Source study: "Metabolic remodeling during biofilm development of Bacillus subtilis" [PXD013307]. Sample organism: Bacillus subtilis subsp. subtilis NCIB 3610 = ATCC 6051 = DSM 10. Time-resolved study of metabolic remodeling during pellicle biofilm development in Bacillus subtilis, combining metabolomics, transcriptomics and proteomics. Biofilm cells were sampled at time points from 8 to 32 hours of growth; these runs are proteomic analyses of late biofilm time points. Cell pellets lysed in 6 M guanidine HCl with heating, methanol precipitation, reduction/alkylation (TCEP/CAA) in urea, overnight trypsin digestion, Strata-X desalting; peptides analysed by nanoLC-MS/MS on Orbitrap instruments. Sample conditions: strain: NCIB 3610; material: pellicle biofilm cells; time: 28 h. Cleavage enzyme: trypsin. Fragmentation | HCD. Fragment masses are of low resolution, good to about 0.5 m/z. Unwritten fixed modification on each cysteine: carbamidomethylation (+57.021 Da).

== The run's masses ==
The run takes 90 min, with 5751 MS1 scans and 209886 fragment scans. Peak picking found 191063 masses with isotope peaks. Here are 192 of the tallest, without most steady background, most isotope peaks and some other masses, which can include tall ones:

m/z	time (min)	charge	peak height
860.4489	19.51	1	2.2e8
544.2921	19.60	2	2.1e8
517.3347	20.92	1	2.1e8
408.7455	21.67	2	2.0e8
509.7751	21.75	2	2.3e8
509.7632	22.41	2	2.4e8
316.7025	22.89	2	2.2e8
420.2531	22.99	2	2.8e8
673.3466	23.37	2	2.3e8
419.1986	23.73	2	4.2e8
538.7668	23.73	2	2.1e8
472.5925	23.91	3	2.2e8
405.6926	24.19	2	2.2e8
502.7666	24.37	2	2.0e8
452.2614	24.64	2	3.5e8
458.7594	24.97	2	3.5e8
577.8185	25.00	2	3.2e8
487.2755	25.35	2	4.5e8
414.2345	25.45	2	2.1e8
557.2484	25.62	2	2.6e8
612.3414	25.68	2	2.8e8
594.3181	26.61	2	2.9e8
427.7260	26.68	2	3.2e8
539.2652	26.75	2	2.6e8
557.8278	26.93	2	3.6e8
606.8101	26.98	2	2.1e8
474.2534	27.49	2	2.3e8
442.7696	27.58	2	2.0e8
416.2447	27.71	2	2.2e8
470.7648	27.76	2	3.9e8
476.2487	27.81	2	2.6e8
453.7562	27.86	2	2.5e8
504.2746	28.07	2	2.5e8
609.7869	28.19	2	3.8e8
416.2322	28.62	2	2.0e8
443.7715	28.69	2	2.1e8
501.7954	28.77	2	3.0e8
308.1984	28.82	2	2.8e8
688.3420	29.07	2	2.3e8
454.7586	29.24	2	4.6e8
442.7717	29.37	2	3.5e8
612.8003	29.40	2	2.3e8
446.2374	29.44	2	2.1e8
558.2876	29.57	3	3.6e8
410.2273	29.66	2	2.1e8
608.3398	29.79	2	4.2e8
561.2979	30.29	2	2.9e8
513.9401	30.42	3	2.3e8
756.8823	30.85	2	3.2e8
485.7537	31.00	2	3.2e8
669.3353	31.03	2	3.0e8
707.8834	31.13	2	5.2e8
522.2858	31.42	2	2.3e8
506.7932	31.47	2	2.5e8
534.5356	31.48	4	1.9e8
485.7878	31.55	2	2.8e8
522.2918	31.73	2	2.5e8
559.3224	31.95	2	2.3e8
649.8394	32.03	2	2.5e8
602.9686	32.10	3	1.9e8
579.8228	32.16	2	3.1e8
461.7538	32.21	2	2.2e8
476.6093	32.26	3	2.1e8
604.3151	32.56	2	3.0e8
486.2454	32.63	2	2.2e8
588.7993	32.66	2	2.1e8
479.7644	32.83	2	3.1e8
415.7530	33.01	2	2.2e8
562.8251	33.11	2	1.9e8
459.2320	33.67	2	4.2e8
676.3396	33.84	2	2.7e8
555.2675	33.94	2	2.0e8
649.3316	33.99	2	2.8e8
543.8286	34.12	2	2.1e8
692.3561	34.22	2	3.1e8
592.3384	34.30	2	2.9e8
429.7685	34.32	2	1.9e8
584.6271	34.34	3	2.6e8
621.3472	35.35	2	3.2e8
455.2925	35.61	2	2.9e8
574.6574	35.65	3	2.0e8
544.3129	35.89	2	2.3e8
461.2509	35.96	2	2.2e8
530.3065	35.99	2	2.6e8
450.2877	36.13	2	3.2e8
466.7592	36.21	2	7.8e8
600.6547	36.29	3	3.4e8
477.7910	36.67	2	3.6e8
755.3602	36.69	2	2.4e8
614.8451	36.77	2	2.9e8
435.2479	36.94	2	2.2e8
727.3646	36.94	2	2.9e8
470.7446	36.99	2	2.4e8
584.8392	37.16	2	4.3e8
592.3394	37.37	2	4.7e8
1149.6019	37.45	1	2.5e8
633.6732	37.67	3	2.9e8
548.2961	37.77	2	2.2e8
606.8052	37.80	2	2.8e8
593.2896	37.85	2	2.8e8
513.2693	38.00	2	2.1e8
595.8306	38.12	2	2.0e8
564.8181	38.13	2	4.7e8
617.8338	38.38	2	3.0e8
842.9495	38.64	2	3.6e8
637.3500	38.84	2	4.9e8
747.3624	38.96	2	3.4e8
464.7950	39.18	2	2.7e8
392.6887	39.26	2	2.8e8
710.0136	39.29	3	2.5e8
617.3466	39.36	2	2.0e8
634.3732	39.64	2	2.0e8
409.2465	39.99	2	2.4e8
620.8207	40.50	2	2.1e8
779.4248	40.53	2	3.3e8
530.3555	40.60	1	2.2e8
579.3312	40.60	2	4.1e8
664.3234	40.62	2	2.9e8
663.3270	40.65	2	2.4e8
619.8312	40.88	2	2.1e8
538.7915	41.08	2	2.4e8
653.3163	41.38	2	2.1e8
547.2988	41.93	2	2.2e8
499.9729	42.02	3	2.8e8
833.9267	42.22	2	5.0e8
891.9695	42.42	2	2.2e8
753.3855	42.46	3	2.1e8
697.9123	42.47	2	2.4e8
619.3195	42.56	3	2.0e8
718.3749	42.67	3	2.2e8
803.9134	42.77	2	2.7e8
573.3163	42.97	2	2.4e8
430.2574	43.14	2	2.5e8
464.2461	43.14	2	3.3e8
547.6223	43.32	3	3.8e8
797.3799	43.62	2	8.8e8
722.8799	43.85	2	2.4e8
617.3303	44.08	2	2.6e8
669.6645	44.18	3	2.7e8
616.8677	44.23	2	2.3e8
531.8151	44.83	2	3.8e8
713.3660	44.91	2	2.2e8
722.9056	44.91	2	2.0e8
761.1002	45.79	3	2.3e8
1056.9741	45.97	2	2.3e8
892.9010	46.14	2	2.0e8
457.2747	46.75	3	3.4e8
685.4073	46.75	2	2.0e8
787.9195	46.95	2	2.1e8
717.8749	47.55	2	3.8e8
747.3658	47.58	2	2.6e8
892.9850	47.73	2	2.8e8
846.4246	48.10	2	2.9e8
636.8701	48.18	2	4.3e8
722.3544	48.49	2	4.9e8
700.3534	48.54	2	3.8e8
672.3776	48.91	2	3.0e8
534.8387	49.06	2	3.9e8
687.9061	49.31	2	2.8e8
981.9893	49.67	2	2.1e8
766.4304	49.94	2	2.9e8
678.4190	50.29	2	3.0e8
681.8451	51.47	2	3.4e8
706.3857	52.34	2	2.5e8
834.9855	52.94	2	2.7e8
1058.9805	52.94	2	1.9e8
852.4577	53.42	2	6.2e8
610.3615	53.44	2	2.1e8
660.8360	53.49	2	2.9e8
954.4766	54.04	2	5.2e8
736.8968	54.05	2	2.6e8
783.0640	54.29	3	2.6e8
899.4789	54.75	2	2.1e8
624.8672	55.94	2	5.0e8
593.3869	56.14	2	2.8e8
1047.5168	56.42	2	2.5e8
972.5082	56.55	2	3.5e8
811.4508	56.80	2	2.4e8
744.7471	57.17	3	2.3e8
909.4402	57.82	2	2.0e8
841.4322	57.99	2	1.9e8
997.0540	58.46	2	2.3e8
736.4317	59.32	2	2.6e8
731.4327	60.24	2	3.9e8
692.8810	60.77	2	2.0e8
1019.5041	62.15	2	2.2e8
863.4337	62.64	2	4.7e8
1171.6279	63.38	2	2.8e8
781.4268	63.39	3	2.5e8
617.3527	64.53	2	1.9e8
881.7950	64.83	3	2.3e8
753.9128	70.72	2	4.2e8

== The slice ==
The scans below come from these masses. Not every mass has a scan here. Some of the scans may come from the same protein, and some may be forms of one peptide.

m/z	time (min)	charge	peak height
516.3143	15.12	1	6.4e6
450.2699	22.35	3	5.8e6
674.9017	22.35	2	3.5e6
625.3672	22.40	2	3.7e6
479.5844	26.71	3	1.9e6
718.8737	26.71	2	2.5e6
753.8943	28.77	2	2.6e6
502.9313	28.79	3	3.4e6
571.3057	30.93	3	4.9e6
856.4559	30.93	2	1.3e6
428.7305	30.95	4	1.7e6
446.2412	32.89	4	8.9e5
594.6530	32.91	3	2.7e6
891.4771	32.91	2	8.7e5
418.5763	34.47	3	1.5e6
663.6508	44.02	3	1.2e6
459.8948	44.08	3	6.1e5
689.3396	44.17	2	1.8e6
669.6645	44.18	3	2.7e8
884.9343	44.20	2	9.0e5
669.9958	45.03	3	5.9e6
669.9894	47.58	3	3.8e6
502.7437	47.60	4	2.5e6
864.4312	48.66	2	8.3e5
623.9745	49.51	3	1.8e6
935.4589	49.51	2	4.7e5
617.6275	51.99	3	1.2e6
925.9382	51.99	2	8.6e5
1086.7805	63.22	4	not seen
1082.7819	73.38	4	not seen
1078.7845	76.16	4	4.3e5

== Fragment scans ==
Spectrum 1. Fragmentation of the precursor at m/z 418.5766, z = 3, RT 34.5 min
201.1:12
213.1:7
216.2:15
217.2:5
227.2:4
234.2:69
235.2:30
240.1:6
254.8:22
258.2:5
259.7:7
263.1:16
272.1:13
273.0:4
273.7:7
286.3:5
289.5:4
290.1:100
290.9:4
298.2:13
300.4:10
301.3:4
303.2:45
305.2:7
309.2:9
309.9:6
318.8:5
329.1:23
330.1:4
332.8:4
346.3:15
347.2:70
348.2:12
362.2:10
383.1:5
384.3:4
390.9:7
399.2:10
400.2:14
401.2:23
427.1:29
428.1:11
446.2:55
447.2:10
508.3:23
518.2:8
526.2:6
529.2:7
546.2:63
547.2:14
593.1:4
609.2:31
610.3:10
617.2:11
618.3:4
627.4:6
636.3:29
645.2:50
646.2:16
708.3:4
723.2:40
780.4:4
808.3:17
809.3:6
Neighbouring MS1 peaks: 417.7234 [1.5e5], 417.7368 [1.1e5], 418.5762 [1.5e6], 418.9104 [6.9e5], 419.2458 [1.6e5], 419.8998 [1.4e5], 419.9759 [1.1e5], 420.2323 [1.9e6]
Matches:
1) FK(but)AEVYVLSK: 75%
From: Elongation factor Tu (tuf, P33166), if the peptide is right
What each peak is:
mz,ion
216.2,y2-H2O
234.2,y2
305.2,y5^2+
329.1,b2-NH3 or y3-H2O
347.2,y3
399.2,b3-H2O
400.2,b3-NH3
446.2,y4
447.2,y4 iso1
518.2,a4
529.2,b4-NH3
546.2,b4
547.2,b4 iso1
609.2,y5
610.3,y5 iso1
645.2,b5
646.2,b5 iso1
708.3,y6
808.3,b6
809.3,b6 iso1

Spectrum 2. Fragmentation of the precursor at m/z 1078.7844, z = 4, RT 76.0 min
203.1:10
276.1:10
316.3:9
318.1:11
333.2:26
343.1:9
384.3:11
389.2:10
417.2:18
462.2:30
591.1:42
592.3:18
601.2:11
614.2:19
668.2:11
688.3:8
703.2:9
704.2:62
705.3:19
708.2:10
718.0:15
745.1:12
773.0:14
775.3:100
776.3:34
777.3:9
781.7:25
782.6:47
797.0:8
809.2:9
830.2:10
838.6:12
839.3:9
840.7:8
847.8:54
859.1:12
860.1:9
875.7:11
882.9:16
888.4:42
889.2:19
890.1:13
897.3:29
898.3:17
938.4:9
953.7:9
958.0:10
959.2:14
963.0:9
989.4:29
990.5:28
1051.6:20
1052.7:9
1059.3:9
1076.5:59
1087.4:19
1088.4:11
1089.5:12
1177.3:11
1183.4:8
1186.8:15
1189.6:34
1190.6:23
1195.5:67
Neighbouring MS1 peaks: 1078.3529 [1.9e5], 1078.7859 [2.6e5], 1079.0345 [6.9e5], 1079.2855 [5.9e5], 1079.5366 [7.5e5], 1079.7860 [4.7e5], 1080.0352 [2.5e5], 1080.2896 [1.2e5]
Matches:
1) TTDVTGIIHLPEGVEMVMPGDNTEMNVELISTIAIEEGTR: 99%
From: Elongation factor Tu (tuf, P33166)
What each peak is:
mz,ion
203.1,b2
276.1,y2
318.1,b3
333.2,y3
417.2,b4
462.2,y4
591.1,y5
592.3,y5 iso1
688.3,b7
704.2,y6
705.3,y6 iso1
775.3,y7
776.3,y7 iso1
847.8,b16^2+
888.4,y8
889.2,y8 iso1
938.4,b9
989.4,y9
1051.6,b10
1052.7,b10 iso1
1076.5,y10
1189.6,y11
1190.6,y11 iso1
1195.5,y22^2+ or b23-H2O^2+

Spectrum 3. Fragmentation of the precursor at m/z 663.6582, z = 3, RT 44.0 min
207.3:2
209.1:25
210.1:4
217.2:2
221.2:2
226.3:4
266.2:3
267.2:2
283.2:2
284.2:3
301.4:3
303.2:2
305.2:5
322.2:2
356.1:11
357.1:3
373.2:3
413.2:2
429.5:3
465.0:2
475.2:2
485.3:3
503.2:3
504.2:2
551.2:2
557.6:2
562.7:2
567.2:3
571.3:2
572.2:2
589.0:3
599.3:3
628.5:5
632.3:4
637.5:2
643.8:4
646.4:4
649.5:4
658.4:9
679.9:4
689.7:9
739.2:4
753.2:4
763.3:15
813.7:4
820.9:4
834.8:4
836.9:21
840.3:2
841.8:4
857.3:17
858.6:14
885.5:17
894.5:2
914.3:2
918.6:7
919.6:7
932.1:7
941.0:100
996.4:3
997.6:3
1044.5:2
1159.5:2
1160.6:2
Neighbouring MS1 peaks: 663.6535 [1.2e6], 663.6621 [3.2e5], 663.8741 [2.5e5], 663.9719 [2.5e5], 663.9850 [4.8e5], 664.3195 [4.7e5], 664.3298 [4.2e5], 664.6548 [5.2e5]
Matches:
1) HT(-h2o)PFFSNYRPQFYFR: 85%
From: Elongation factor Tu (tuf, P33166)
What each peak is:
mz,ion
305.2,y2-NH3
485.3,y3
589.0,y8^2+
632.3,y4
689.7,y10^2+
763.3,y11^2+
836.9,y12^2+
857.3,y6

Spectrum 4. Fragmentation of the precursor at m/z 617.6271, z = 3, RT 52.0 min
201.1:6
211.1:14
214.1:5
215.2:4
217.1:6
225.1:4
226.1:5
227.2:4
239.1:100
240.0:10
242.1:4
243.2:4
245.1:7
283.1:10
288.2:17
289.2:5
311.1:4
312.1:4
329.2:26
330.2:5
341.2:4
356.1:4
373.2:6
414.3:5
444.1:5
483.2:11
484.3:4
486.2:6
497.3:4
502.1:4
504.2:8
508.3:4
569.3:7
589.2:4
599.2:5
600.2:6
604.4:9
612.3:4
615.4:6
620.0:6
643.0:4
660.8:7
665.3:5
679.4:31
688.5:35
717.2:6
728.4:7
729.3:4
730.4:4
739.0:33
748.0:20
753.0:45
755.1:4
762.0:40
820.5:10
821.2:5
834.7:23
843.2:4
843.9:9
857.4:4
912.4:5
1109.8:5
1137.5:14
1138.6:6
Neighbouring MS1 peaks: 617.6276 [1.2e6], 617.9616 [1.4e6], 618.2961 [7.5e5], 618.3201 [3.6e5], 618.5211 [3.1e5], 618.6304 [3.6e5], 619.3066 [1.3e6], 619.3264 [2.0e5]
Matches:
1) HTPFFSNYRPQFYF: 99%
From: Elongation factor Tu (tuf, P33166)
What each peak is:
mz,ion
211.1,a2
239.1,b2
311.1,y2-H2O
329.2,y2
483.2,b4
484.3,b4 iso1
604.4,y4
612.3,b5-H2O
679.4,b11-H2O^2+
688.5,b11^2+
717.2,b6
753.0,b12-H2O^2+
762.0,b12^2+

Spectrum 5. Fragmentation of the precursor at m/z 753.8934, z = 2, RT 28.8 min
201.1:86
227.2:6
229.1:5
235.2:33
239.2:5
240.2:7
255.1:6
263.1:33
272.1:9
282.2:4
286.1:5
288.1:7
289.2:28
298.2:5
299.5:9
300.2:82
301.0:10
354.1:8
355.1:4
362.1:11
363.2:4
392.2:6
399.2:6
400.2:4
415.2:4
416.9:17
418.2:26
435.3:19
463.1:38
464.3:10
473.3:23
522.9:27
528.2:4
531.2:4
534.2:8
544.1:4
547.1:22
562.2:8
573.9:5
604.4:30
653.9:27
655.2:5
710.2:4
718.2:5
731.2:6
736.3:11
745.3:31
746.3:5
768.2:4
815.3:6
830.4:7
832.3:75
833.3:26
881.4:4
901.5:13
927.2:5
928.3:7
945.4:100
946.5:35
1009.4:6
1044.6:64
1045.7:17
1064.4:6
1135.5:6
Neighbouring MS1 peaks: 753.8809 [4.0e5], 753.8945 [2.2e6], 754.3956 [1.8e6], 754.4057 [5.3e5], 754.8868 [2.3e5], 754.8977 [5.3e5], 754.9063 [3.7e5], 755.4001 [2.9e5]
Matches:
1) AEVYVLSK(but)EEGGR: 90%
From: Elongation factor Tu (tuf, P33166)
What each peak is:
mz,ion
201.1,b2
272.1,a3
282.2,b3-H2O
289.2,y3
300.2,b3
416.9,y7^2+
418.2,y4
435.3,a4
463.1,b4
464.3,b4 iso1
473.3,y8^2+
522.9,y9^2+
534.2,a5
544.1,b5-H2O
547.1,y5
562.2,b5
604.4,y10^2+
653.9,y11^2+
815.3,y7-NH3
832.3,y7
833.3,y7 iso1
945.4,y8
946.5,y8 iso1
1044.6,y9
1045.7,y9 iso1

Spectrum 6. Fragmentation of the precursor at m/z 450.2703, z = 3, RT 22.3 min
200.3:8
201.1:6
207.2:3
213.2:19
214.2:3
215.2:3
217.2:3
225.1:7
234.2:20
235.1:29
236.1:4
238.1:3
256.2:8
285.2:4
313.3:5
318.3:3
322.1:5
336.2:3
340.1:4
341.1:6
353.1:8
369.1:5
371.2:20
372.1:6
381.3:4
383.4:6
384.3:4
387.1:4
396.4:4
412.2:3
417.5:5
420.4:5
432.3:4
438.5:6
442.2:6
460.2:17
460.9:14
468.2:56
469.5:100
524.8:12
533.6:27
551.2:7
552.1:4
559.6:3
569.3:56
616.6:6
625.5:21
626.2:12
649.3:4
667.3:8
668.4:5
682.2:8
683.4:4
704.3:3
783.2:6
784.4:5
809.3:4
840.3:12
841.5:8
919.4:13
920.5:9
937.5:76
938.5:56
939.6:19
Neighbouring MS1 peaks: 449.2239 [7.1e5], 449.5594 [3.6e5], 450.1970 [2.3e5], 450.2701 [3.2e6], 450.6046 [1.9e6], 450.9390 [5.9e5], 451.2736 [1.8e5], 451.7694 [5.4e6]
Matches:
1) VLAKPGTITPHSK: 99%
From: Elongation factor Tu (tuf, P33166)
What each peak is:
mz,ion
213.2,b2
234.2,y2
235.1,y4^2+
256.2,a3
353.1,y3-H2O
371.2,y3
372.1,y3 iso1
460.2,y9-H2O^2+
468.2,y4
469.5,y9^2+
533.6,y10^2+
569.3,y5
625.5,y12^2+
667.3,b7
682.2,y6
683.4,y6 iso1
840.3,y8
841.5,y8 iso1
919.4,y9-H2O
920.5,y9-H2O iso1
937.5,y9
938.5,y9 iso1

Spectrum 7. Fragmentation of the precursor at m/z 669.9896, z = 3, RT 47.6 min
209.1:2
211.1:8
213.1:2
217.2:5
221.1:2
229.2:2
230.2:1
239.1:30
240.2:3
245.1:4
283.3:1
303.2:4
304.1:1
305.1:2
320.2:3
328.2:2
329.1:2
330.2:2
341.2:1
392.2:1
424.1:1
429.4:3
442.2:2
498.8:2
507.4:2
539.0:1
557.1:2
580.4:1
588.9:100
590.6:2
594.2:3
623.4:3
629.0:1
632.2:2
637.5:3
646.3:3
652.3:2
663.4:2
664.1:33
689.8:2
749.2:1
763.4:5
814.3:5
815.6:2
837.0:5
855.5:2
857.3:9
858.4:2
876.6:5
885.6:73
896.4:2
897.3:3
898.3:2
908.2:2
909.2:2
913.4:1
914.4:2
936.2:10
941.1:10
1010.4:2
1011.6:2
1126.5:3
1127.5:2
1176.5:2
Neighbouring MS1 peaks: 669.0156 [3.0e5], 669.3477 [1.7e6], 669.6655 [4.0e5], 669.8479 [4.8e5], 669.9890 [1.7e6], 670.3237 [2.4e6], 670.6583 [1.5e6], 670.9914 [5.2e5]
Compared with scan 3, this peptide measures about 18.99 Da heavier. Shared peaks include scan 3's y6, y8^2+, y10^2+, y11^2+ and y12^2+.
Matches:
1) HTPFFSN(deam)YRPQFYFR: 99%
From: Elongation factor Tu (tuf, P33166)
What each peak is:
mz,ion
211.1,a2
239.1,b2
429.4,y6^2+
588.9,y8^2+
646.3,y9^2+
664.1,prec-H2O^3+
689.8,y10^2+
763.4,y11^2+
814.3,b7-H2O
837.0,y12^2+
857.3,y6
858.4,y6 iso1
876.6,y13-H2O^2+
885.6,y13^2+
936.2,y14^2+

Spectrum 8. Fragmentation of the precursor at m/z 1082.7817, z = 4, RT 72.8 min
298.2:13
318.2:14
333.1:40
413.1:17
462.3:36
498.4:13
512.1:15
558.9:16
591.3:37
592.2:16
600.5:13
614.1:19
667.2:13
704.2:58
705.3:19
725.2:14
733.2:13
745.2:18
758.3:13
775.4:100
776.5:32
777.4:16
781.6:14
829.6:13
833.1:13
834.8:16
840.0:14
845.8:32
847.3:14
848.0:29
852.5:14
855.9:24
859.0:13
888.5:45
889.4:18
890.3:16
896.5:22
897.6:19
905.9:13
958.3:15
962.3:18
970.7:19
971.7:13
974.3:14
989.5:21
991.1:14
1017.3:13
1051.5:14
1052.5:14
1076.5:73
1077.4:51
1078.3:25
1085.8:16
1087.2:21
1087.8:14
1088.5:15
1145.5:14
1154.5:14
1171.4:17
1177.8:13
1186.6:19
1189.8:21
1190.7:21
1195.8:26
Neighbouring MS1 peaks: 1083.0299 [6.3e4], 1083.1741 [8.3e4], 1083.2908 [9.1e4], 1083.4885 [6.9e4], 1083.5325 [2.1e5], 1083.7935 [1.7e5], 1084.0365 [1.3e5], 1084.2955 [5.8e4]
Against scan 2, the neutral mass is about 15.99 Da heavier. The peaks in common include that scan's y3, y4, y5, y6, y7, y8, y9 and y10.
Matches:
1) TTDVTGIIHLPEGVEMVMPGDNTEM(ox)NVELISTIAIEEGTR: 55%
2) TTDVTGIIHLPEGVEMVM(ox)PGDNTEMNVELISTIAIEEGTR: 25%
3) TTDVTGIIHLPEGVEM(ox)VMPGDNTEMNVELISTIAIEEGTR: 10%
Localization is not certain.
From: Elongation factor Tu (tuf, P33166)
What each peak is (top candidate):
mz,ion
318.2,b3
333.1,y3
462.3,y4
591.3,y5
592.2,y5 iso1
704.2,y6
705.3,y6 iso1
758.3,y7-NH3
775.4,y7
776.5,y7 iso1
888.5,y8
889.4,y8 iso1
989.5,y9
1051.5,b10
1076.5,y10
1077.4,y10 iso1
1154.5,y21^2+ or b22^2+

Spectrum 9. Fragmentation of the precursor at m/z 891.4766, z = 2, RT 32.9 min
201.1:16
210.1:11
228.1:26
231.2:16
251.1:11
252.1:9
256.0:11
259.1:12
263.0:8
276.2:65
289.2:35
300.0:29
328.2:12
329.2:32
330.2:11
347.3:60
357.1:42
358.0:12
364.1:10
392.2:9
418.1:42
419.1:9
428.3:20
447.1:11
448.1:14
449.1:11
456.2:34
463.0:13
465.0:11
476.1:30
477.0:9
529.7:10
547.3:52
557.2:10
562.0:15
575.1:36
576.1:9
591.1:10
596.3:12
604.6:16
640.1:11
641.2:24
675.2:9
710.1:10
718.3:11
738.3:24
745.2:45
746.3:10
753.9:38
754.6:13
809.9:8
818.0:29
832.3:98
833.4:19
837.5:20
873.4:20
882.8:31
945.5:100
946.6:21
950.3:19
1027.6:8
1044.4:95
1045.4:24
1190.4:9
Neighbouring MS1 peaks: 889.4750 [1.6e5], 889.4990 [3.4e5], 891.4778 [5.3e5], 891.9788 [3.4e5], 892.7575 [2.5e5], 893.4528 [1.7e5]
Relative to scan 5, this peptide measures about 275.17 Da heavier. The peaks in common include scan 5's y3, y4, y5, y7, y8, y9 and y10^2+. Shifted by that mass: that scan's b2 to 476.1 (b4 here), b3 to 575.1 (b5 here), b4 to 738.3 (b6 here), b5 to 837.5 (b7 here).
Matches:
1) FKAEVYVLSK(but)EEGGR: 80%
From: Elongation factor Tu (tuf, P33166), if the peptide is right
What each peak is:
mz,ion
259.1,b2-NH3
276.2,b2
289.2,y3
329.2,b3-H2O
347.3,b3
418.1,y4
419.1,y4 iso1
448.1,a4
476.1,b4
477.0,b4 iso1
547.3,y5
557.2,b5-H2O
575.1,b5
576.1,b5 iso1
604.6,y10^2+
718.3,y12^2+
738.3,b6
745.2,y6
746.3,y6 iso1
753.9,y13^2+
818.0,y14^2+
832.3,y7
833.4,y7 iso1
837.5,b7
882.8,prec-H2O^2+
945.5,y8
946.6,y8 iso1
1044.4,y9
1045.4,y9 iso1

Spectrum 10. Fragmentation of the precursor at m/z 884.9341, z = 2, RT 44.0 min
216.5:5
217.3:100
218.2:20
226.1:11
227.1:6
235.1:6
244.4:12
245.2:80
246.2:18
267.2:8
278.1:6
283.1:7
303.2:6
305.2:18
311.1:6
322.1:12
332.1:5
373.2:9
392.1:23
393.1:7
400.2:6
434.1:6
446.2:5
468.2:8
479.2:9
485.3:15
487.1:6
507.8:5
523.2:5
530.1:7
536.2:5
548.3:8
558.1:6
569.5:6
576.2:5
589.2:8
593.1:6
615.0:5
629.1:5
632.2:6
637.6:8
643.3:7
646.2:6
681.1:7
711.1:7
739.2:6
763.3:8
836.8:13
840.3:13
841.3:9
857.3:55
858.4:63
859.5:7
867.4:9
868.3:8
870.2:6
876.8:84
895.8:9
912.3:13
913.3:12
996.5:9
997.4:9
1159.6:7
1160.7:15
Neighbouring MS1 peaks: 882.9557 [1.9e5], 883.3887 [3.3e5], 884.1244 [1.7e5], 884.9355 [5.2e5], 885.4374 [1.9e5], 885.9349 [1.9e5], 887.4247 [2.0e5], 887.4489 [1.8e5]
Compared with scan 3, this peptide measures about 220.10 Da lighter. The peaks in common include that scan's y3, y4, y6 and y12^2+.
Matches:
1) PFFSNYRPQFYFR: 99%
From: Elongation factor Tu (tuf, P33166)
What each peak is:
mz,ion
217.3,a2
245.2,b2
305.2,y2-NH3
322.1,y2
392.1,b3
393.1,b3 iso1
468.2,y3-NH3
479.2,b4
485.3,y3
576.2,b5-NH3
593.1,b5
632.2,y4
739.2,b6-NH3
836.8,y12^2+
840.3,y6-NH3
857.3,y6
876.8,prec-NH3^2+
912.3,b7
996.5,y7-NH3
1159.6,y8-NH3

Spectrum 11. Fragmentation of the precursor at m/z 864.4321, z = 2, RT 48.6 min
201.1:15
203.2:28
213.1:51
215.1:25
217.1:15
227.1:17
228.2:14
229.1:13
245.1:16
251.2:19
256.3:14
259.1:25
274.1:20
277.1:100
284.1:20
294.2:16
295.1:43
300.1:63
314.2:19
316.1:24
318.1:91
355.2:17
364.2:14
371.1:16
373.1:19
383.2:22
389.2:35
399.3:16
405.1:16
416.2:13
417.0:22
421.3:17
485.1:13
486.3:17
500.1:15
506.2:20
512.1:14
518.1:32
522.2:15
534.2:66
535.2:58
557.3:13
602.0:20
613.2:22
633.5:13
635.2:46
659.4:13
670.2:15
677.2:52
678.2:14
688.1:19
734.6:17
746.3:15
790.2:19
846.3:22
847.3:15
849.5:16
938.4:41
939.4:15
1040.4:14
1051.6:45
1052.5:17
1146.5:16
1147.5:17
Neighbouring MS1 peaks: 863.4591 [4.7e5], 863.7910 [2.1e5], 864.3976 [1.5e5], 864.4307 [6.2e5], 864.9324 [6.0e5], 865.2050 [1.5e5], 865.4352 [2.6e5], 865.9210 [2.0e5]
Against scan 2, the neutral mass is about 2584.26 Da lighter. Recurring here: scan 2's b2, b3, b4, b9 and b10.
Matches:
1) TTDVTGIIHLPEGVEM(ox): 99%
From: Elongation factor Tu (tuf, P33166)
What each peak is:
mz,ion
203.2,b2
295.1,y2
300.1,b3-H2O
318.1,b3
389.2,a4
399.3,b4-H2O
417.0,b4
500.1,b5-H2O
518.1,b5
557.3,b6-H2O
670.2,b7-H2O
677.2,y6
678.2,y6 iso1
790.2,y7
938.4,b9
939.4,b9 iso1
1040.4,y9
1051.6,b10
1052.5,b10 iso1

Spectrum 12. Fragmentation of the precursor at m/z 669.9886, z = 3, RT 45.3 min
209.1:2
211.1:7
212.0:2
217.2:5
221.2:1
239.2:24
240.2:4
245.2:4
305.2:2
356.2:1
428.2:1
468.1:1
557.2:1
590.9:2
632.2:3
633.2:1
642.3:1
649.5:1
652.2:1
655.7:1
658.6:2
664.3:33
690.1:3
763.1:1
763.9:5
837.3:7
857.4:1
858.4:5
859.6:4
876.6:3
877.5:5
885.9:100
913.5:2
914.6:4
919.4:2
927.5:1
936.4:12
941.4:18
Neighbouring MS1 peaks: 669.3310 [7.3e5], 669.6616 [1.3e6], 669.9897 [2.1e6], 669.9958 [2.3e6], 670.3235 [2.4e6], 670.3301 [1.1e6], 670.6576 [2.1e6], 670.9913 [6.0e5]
The same precursor as scan 7, but 2 min earlier. A modification may sit on another residue here, which would move the fragments between the two sites. The peaks in common include scan 7's b2, y10^2+, y12^2+, y13^2+ and y14^2+.
Matches:
1) HTPFFSNYRPQ(deam)FYFR: 55%
2) HTPFFSN(deam)YRPQFYFR: 35%
Localization is not certain.
From: Elongation factor Tu (tuf, P33166)
What each peak is (top candidate):
mz,ion
211.1,a2
239.2,b2
632.2,y4
633.2,y4 iso1
664.3,prec-H2O^3+
690.1,y10^2+
837.3,y12^2+
858.4,y6
876.6,y13-H2O^2+
885.9,y13^2+
936.4,y14^2+

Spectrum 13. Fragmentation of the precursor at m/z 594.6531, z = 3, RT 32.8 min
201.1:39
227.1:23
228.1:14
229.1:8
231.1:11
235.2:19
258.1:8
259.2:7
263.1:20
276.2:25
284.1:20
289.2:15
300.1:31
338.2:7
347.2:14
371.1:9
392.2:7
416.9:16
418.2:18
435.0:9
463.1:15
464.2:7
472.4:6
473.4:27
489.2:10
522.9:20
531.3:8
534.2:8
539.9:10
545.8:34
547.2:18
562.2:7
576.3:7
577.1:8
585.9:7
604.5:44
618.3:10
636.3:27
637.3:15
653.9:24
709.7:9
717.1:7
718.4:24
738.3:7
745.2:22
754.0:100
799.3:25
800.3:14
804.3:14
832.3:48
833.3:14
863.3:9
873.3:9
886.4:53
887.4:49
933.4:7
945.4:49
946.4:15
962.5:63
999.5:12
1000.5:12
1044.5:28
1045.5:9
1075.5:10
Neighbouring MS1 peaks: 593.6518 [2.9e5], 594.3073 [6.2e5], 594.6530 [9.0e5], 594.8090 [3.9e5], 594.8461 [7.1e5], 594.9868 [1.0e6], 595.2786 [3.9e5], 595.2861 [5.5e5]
Matches: no peptide assigned

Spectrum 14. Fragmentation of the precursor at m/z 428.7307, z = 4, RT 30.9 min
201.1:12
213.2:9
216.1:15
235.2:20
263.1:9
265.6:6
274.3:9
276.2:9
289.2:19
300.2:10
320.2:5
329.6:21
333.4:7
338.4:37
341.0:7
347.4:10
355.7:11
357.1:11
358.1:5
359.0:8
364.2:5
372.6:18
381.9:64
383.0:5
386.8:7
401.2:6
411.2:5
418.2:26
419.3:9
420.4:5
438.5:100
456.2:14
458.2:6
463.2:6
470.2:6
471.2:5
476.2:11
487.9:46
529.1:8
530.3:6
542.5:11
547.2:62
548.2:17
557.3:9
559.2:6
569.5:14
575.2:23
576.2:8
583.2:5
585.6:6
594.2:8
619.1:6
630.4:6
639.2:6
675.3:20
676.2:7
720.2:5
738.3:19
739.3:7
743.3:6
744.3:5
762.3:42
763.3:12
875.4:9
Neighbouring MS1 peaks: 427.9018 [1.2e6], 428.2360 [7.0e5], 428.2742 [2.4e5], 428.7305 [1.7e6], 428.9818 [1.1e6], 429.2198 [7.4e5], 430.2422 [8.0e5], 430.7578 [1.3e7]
Relative to scan 5, the neutral mass is about 205.12 Da heavier. The peaks in common include that scan's y3, y4 and y5.
Matches:
1) FKAEVYVLSKEEGGR: 99%
From: Elongation factor Tu (tuf, P33166)
What each peak is:
mz,ion
276.2,b2
289.2,y3
338.4,y6^2+
372.6,y7-H2O^2+
381.9,y7^2+
401.2,y4-NH3
418.2,y4
438.5,y8^2+
456.2,y12^3+
458.2,b4-H2O
476.2,b4
487.9,y9^2+
547.2,y5
548.2,y5 iso1
557.3,b5-H2O
569.5,y10^2+
575.2,b5
576.2,b5 iso1
583.2,b10^2+
675.3,y6
676.2,y6 iso1
720.2,b6-H2O
738.3,b6
739.3,b6 iso1
762.3,y7
763.3,y7 iso1
875.4,y8

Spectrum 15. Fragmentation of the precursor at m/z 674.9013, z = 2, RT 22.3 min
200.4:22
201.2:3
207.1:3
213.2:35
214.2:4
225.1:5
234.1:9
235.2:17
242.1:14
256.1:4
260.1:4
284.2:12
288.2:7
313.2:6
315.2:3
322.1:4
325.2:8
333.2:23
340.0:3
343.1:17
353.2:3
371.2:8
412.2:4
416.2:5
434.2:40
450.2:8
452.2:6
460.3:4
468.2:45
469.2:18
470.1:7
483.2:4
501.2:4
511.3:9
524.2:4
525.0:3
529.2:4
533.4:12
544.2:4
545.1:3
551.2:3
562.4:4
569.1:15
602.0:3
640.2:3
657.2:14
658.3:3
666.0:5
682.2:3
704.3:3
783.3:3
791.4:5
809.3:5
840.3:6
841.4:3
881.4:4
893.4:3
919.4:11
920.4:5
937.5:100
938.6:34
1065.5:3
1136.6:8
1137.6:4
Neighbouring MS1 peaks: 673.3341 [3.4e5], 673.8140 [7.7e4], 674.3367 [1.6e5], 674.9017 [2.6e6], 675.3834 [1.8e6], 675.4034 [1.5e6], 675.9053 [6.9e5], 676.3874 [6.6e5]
The same neutral mass as scan 6, at another charge and at about the same time. The peaks in common include scan 6's b2, y2, y3, y4, y6, y9 and y10^2+.
Matches:
1) VLAKPGTITPHSK: 99%
From: Elongation factor Tu (tuf, P33166)
What each peak is:
mz,ion
213.2,b2
234.1,y2
256.1,a3
284.2,b3
353.2,y3-H2O
371.2,y3
412.2,b4
450.2,y4-H2O
468.2,y4
469.2,y4 iso1
533.4,y10^2+
551.2,y5-H2O
569.1,y5 or y11^2+
666.0,prec-H2O^2+
682.2,y6
881.4,b9
919.4,y9-H2O
937.5,y9
938.6,y9 iso1
1065.5,y10
1136.6,y11
1137.6,y11 iso1

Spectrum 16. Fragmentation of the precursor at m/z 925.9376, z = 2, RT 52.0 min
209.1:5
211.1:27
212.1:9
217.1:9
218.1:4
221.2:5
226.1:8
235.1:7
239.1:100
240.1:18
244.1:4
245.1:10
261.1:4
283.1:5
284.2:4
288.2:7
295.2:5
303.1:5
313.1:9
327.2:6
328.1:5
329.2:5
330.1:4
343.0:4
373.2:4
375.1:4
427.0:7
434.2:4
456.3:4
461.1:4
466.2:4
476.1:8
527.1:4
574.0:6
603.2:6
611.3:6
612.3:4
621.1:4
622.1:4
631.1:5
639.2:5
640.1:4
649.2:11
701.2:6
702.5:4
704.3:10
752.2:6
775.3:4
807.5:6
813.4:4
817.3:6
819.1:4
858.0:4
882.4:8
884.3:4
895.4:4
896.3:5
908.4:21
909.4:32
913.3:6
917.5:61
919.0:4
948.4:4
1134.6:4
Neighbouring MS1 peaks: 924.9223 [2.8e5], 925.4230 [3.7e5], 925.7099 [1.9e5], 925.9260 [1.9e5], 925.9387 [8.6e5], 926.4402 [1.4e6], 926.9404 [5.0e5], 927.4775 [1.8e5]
Matches:
1) HTPFFSNYRPQFYF: 90%
From: Elongation factor Tu (tuf, P33166)
What each peak is:
mz,ion
211.1,a2
239.1,b2
329.2,y2
476.1,y3
701.2,y5
813.4,b7-H2O
1134.6,y8

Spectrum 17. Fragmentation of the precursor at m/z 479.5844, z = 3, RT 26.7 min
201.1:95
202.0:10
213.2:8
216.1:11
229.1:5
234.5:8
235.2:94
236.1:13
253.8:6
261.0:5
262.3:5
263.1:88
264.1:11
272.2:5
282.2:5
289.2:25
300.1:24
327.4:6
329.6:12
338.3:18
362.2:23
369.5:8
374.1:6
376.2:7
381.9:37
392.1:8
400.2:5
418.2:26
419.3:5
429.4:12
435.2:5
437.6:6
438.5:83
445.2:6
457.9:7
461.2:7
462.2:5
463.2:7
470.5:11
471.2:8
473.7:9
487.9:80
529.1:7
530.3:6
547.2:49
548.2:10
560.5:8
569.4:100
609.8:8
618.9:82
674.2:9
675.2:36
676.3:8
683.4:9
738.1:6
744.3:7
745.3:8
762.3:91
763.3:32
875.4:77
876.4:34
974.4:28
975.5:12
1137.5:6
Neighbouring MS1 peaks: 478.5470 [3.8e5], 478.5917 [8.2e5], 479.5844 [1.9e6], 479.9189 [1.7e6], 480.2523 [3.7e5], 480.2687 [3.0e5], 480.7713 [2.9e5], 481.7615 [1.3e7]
Compared with scan 5, this peptide measures about 70.04 Da lighter. The peaks in common include scan 5's b2, b3, b4, y3, y4 and y5. Moved by the same mass, divided by the ion's charge: that scan's y8 to 875.4, y8^2+ to 438.5, y9 to 974.4, y9^2+ to 487.9, y10^2+ to 569.4.
Matches:
1) AEVYVLSKEEGGR: 99%
From: Elongation factor Tu (tuf, P33166)
What each peak is:
mz,ion
201.1,b2
289.2,y3
300.1,b3
338.3,y6^2+ or b6^2+
381.9,y7^2+ or b7^2+
400.2,y4-H2O
418.2,y4
419.3,y4 iso1
435.2,a4
438.5,y8^2+
445.2,b4-H2O
463.2,b4
473.7,prec-H2O^3+
487.9,y9^2+
529.1,y5-H2O
547.2,y5
548.2,y5 iso1
569.4,y10^2+
609.8,y11-H2O^2+
618.9,y11^2+
674.2,y12-H2O^2+
675.2,y6 or b6
683.4,y12^2+
762.3,y7 or b7
875.4,y8
876.4,y8 iso1
974.4,y9
975.5,y9 iso1
1137.5,y10

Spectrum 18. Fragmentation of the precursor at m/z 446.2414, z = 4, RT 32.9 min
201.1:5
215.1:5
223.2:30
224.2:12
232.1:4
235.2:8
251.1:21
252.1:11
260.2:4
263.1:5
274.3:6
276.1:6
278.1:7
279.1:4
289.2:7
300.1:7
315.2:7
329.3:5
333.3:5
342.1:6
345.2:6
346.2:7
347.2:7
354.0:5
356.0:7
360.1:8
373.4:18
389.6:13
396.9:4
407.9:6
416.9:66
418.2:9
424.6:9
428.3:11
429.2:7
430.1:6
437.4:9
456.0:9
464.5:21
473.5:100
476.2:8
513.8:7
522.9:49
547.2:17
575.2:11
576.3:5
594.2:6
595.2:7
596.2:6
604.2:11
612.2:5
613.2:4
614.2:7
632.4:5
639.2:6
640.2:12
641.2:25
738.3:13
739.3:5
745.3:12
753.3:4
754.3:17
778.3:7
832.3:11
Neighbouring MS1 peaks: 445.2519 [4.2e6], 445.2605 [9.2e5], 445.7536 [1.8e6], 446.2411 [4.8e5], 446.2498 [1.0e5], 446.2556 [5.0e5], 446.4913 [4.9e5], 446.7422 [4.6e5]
Relative to scan 14, the neutral mass is about 70.04 Da heavier. Recurring here: scan 14's b2, b4, b5, b6, y3, y4 and y5. Moved by the same mass, divided by the ion's charge: scan 14's y6 to 745.3, y7 to 832.3, y7^2+ to 416.9, y8^2+ to 473.5, y9^2+ to 522.9.
Matches:
1) FKAEVYVLSK(but)EEGGR: 90%
From: Elongation factor Tu (tuf, P33166)
What each peak is:
mz,ion
215.1,y2-NH3
232.1,y2
276.1,b2
289.2,y3
416.9,y7^2+
418.2,y4
473.5,y8^2+
476.2,b4
522.9,y9^2+
547.2,y5
575.2,b5
576.3,b5 iso1
604.2,y10^2+
738.3,b6
739.3,b6 iso1
745.3,y6
754.3,y13^2+
832.3,y7

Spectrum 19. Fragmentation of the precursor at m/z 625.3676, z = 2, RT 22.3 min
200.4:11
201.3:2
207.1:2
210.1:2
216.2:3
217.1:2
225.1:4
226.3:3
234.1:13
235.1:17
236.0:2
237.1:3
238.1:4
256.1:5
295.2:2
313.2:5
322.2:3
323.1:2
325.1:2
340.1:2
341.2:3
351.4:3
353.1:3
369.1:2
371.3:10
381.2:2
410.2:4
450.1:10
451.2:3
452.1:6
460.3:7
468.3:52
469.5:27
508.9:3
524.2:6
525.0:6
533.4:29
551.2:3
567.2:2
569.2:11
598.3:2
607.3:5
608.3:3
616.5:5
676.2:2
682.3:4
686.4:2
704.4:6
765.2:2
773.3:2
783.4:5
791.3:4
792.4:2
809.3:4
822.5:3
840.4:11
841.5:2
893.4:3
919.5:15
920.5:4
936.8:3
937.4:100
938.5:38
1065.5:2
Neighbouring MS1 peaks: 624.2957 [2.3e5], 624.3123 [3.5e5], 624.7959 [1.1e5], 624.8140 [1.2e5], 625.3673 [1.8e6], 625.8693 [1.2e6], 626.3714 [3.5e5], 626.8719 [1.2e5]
Relative to scan 15, this peptide measures about 99.07 Da lighter. The peaks in common include scan 15's y2, y3, y4, y6, y9, y10 and y10^2+. Shifted by that mass: that scan's b4 to 313.2 (b3 here).
Matches:
1) LAKPGTITPHSK: 99%
From: Elongation factor Tu (tuf, P33166)
What each peak is:
mz,ion
216.2,y2-H2O
234.1,y2
295.2,b3-H2O
313.2,b3
353.1,y3-H2O
371.3,y3
410.2,b4
450.1,y4-H2O or b5-NH3
468.3,y4
533.4,y10^2+
569.2,y5
682.3,y6
783.4,y7
822.5,y8-H2O
840.4,y8
841.5,y8 iso1
919.5,y9-H2O
937.4,y9
938.5,y9 iso1
1065.5,y10

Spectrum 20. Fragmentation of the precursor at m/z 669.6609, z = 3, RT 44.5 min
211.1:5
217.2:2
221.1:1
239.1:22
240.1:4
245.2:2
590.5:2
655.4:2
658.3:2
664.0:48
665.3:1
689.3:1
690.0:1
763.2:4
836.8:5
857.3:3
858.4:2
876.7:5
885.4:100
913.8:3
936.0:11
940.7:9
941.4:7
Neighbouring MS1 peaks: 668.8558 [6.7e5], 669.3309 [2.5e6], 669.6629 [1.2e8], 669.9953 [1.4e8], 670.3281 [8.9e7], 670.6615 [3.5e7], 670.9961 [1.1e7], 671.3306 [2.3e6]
Against scan 7, this peptide measures about 0.99 Da lighter. The peaks in common include scan 7's b2, y6, y11^2+, y12^2+ and y13^2+.
Matches:
1) HTPFFSNYRPQFYFR: 90%
From: Elongation factor Tu (tuf, P33166)
What each peak is:
mz,ion
211.1,a2
239.1,b2
664.0,prec-H2O^3+
763.2,y11^2+
836.8,y12^2+
857.3,y6
858.4,y6 iso1
885.4,y13^2+

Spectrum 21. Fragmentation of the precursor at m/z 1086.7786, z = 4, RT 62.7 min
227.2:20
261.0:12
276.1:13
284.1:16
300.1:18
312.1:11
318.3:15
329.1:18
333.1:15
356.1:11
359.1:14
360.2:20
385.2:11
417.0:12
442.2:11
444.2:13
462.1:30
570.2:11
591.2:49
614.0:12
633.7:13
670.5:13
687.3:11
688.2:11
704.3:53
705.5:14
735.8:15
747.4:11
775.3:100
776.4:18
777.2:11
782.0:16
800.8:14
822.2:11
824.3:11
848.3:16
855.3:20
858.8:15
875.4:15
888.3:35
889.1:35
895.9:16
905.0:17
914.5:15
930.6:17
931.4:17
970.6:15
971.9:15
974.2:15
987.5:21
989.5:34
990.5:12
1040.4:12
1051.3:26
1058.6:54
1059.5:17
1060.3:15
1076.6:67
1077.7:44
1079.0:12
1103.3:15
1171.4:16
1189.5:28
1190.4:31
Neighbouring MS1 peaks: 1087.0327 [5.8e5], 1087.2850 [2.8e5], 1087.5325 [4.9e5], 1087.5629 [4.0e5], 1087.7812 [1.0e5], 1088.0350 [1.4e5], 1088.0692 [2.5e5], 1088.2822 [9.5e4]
Relative to scan 2, the neutral mass is about 31.98 Da heavier. Recurring here: scan 2's y4, y5, y6, y7, y8, y9, y10 and y11.
Matches:
1) TTDVTGIIHLPEGVEM(ox)VMPGDNTEM(ox)NVELISTIAIEEGTR: 50%
2) TTDVTGIIHLPEGVEM(ox)VM(ox)PGDNTEMNVELISTIAIEEGTR: 30%
3) TTDVTGIIHLPEGVEMVM(ox)PGDNTEM(ox)NVELISTIAIEEGTR: 5%
Localization is not certain.
From: Elongation factor Tu (tuf, P33166)
What each peak is (top candidate):
mz,ion
276.1,y2
300.1,b3-H2O
333.1,y3
417.0,b4
444.2,y4-H2O
462.1,y4
591.2,y5
687.3,y6-NH3
688.2,b7
704.3,y6
705.5,y6 iso1
775.3,y7
776.4,y7 iso1
782.0,b15^2+
888.3,y8
905.0,b17^2+
970.6,b18^2+
989.5,y9
990.5,y9 iso1
1051.3,b10
1076.6,y10
1077.7,y10 iso1
1189.5,y11

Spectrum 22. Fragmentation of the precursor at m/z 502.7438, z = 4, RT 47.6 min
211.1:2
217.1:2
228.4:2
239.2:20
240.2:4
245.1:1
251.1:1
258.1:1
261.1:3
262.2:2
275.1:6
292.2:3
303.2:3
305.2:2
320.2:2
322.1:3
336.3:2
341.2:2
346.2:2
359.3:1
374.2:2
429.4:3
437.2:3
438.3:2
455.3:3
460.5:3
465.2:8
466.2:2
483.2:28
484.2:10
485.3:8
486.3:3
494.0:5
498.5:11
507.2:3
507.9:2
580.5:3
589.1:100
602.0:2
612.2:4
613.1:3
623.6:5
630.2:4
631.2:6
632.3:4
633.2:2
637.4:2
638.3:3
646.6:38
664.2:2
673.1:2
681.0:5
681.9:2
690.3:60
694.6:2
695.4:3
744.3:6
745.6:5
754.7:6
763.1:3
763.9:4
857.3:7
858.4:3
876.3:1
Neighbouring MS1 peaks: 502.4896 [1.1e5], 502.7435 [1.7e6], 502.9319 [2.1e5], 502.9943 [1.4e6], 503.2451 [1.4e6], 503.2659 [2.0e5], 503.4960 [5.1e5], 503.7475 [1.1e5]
The same neutral mass as scan 7, at another charge and at about the same time. The peaks in common include that scan's b2, y6, y8^2+, y9^2+ and y10^2+.
Matches:
1) HTPFFSN(deam)YRPQFYFR: 80%
2) HTPFFSNYRPQ(deam)FYFR: 15%
Localization is not certain.
From: Elongation factor Tu (tuf, P33166)
What each peak is (top candidate):
mz,ion
239.2,b2
322.1,y2
465.2,b4-H2O
466.2,b4-H2O iso1
483.2,b4
484.2,b4 iso1
507.2,y7^2+
589.1,y8^2+
630.2,b5
646.6,y9^2+
690.3,y10^2+
857.3,y6
858.4,y6 iso1

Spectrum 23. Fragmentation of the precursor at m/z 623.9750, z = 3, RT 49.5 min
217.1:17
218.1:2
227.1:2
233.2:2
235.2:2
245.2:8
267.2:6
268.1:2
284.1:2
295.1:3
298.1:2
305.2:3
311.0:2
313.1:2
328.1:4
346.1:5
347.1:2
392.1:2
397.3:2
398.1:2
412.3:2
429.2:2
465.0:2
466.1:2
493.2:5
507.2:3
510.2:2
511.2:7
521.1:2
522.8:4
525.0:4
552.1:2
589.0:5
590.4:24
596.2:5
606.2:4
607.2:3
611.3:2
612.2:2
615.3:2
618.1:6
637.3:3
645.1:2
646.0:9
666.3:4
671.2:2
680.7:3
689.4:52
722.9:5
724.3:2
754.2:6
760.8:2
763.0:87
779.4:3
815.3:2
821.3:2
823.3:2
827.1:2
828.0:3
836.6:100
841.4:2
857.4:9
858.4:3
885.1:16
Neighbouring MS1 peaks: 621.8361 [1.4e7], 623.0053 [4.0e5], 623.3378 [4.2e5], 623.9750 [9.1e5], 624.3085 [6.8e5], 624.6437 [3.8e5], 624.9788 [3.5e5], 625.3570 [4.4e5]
Relative to scan 10, this peptide measures about 101.05 Da heavier. Recurring here: scan 10's y12^2+. Shifted by that mass: scan 10's b2 to 346.1 (b3 here), b3 to 493.2 (b4 here).
Matches:
1) TPFFSNYRPQFYFR: 99%
From: Elongation factor Tu (tuf, P33166)
What each peak is:
mz,ion
328.1,b3-H2O
346.1,b3
493.2,b4
589.0,y8^2+
590.4,y13^3+
646.0,y9^2+
689.4,y10^2+
763.0,y11^2+
836.6,y12^2+
857.4,y6 or b7
885.1,y13^2+

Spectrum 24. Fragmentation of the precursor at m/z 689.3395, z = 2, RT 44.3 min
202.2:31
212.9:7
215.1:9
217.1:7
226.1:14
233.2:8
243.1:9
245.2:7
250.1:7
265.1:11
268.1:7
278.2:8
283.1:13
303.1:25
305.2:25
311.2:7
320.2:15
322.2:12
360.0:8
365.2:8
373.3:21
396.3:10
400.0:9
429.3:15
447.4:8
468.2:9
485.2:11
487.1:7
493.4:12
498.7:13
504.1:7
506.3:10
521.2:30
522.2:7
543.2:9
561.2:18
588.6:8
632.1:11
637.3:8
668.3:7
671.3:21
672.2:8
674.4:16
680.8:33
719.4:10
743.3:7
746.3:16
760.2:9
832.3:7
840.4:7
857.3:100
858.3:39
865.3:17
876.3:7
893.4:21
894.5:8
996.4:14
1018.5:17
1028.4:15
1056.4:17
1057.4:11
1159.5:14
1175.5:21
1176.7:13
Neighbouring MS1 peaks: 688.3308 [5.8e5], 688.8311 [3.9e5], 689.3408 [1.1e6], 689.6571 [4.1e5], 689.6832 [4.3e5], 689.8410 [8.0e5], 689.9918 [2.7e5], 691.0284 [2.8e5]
Relative to scan 10, this peptide measures about 391.19 Da lighter. The two peak together, so the shorter may have broken off the longer in the ion source. The peaks in common include scan 10's y2, y3 and y6. Shifted by that mass: that scan's b5 to 202.2 (b2 here), b7 to 521.2 (b4 here).
Matches:
1) SNYRPQFYFR: 99%
From: Elongation factor Tu (tuf, P33166)
What each peak is:
mz,ion
202.2,b2
305.2,y2-NH3
322.2,y2
365.2,b3
429.3,y6^2+
468.2,y3-NH3
485.2,y3
504.1,b4-NH3
521.2,b4
522.2,b4 iso1
743.3,y5-NH3
746.3,b6
760.2,y5
840.4,y6-NH3
857.3,y6
858.3,y6 iso1
865.3,a7
876.3,b7-NH3
893.4,b7
894.5,b7 iso1
996.4,y7-NH3
1028.4,a8
1056.4,b8
1057.4,b8 iso1
1159.5,y8-NH3
1175.5,a9

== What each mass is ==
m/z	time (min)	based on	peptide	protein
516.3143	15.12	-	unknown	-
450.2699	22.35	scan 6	VLAKPGTITPHSK	tuf
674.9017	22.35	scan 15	VLAKPGTITPHSK	tuf
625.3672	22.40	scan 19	LAKPGTITPHSK	tuf
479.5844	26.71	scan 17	AEVYVLSKEEGGR	tuf
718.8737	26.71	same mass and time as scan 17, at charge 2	AEVYVLSKEEGGR	tuf
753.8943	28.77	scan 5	AEVYVLSK(but)EEGGR	tuf
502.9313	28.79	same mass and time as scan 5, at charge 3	AEVYVLSK(but)EEGGR	tuf
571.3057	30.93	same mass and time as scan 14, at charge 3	FKAEVYVLSKEEGGR	tuf
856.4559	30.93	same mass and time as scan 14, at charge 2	FKAEVYVLSKEEGGR	tuf
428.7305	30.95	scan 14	FKAEVYVLSKEEGGR	tuf
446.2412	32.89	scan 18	FKAEVYVLSK(but)EEGGR	tuf
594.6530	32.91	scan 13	unknown	-
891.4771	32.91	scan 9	FKAEVYVLSK(but)EEGGR (uncertain)	tuf, if the peptide is right
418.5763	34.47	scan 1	FK(but)AEVYVLSK (uncertain)	tuf, if the peptide is right
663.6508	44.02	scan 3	HT(-h2o)PFFSNYRPQFYFR	tuf
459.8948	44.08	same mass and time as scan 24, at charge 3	SNYRPQFYFR	tuf
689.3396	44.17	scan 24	SNYRPQFYFR	tuf
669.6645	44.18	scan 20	HTPFFSNYRPQFYFR	tuf
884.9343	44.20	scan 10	PFFSNYRPQFYFR	tuf
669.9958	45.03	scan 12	HTPFFSNYRPQ(deam)FYFR (site uncertain)	tuf
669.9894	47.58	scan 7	HTPFFSN(deam)YRPQFYFR	tuf
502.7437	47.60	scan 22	HTPFFSN(deam)YRPQFYFR (site uncertain)	tuf
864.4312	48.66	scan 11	TTDVTGIIHLPEGVEM(ox)	tuf
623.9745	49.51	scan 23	TPFFSNYRPQFYFR	tuf
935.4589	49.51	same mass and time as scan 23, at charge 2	TPFFSNYRPQFYFR	tuf
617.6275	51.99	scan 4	HTPFFSNYRPQFYF	tuf
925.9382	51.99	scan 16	HTPFFSNYRPQFYF	tuf
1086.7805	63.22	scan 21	TTDVTGIIHLPEGVEM(ox)VMPGDNTEM(ox)NVELISTIAIEEGTR (site uncertain)	tuf
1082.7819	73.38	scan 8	TTDVTGIIHLPEGVEMVMPGDNTEM(ox)NVELISTIAIEEGTR (site uncertain)	tuf
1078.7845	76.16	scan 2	TTDVTGIIHLPEGVEMVMPGDNTEMNVELISTIAIEEGTR	tuf

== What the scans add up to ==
- Scans 2, 3, 4, 5, 6, 7, 8, 10, 11, 12, 14, 15, 16, 17, 18, 19, 20, 21, 22, 23 and 24: 11 peptides of Elongation factor Tu (tuf, P33166). These scans cover residues 294-376 of its 396 residues. Scans 1 and 9 may belong here too.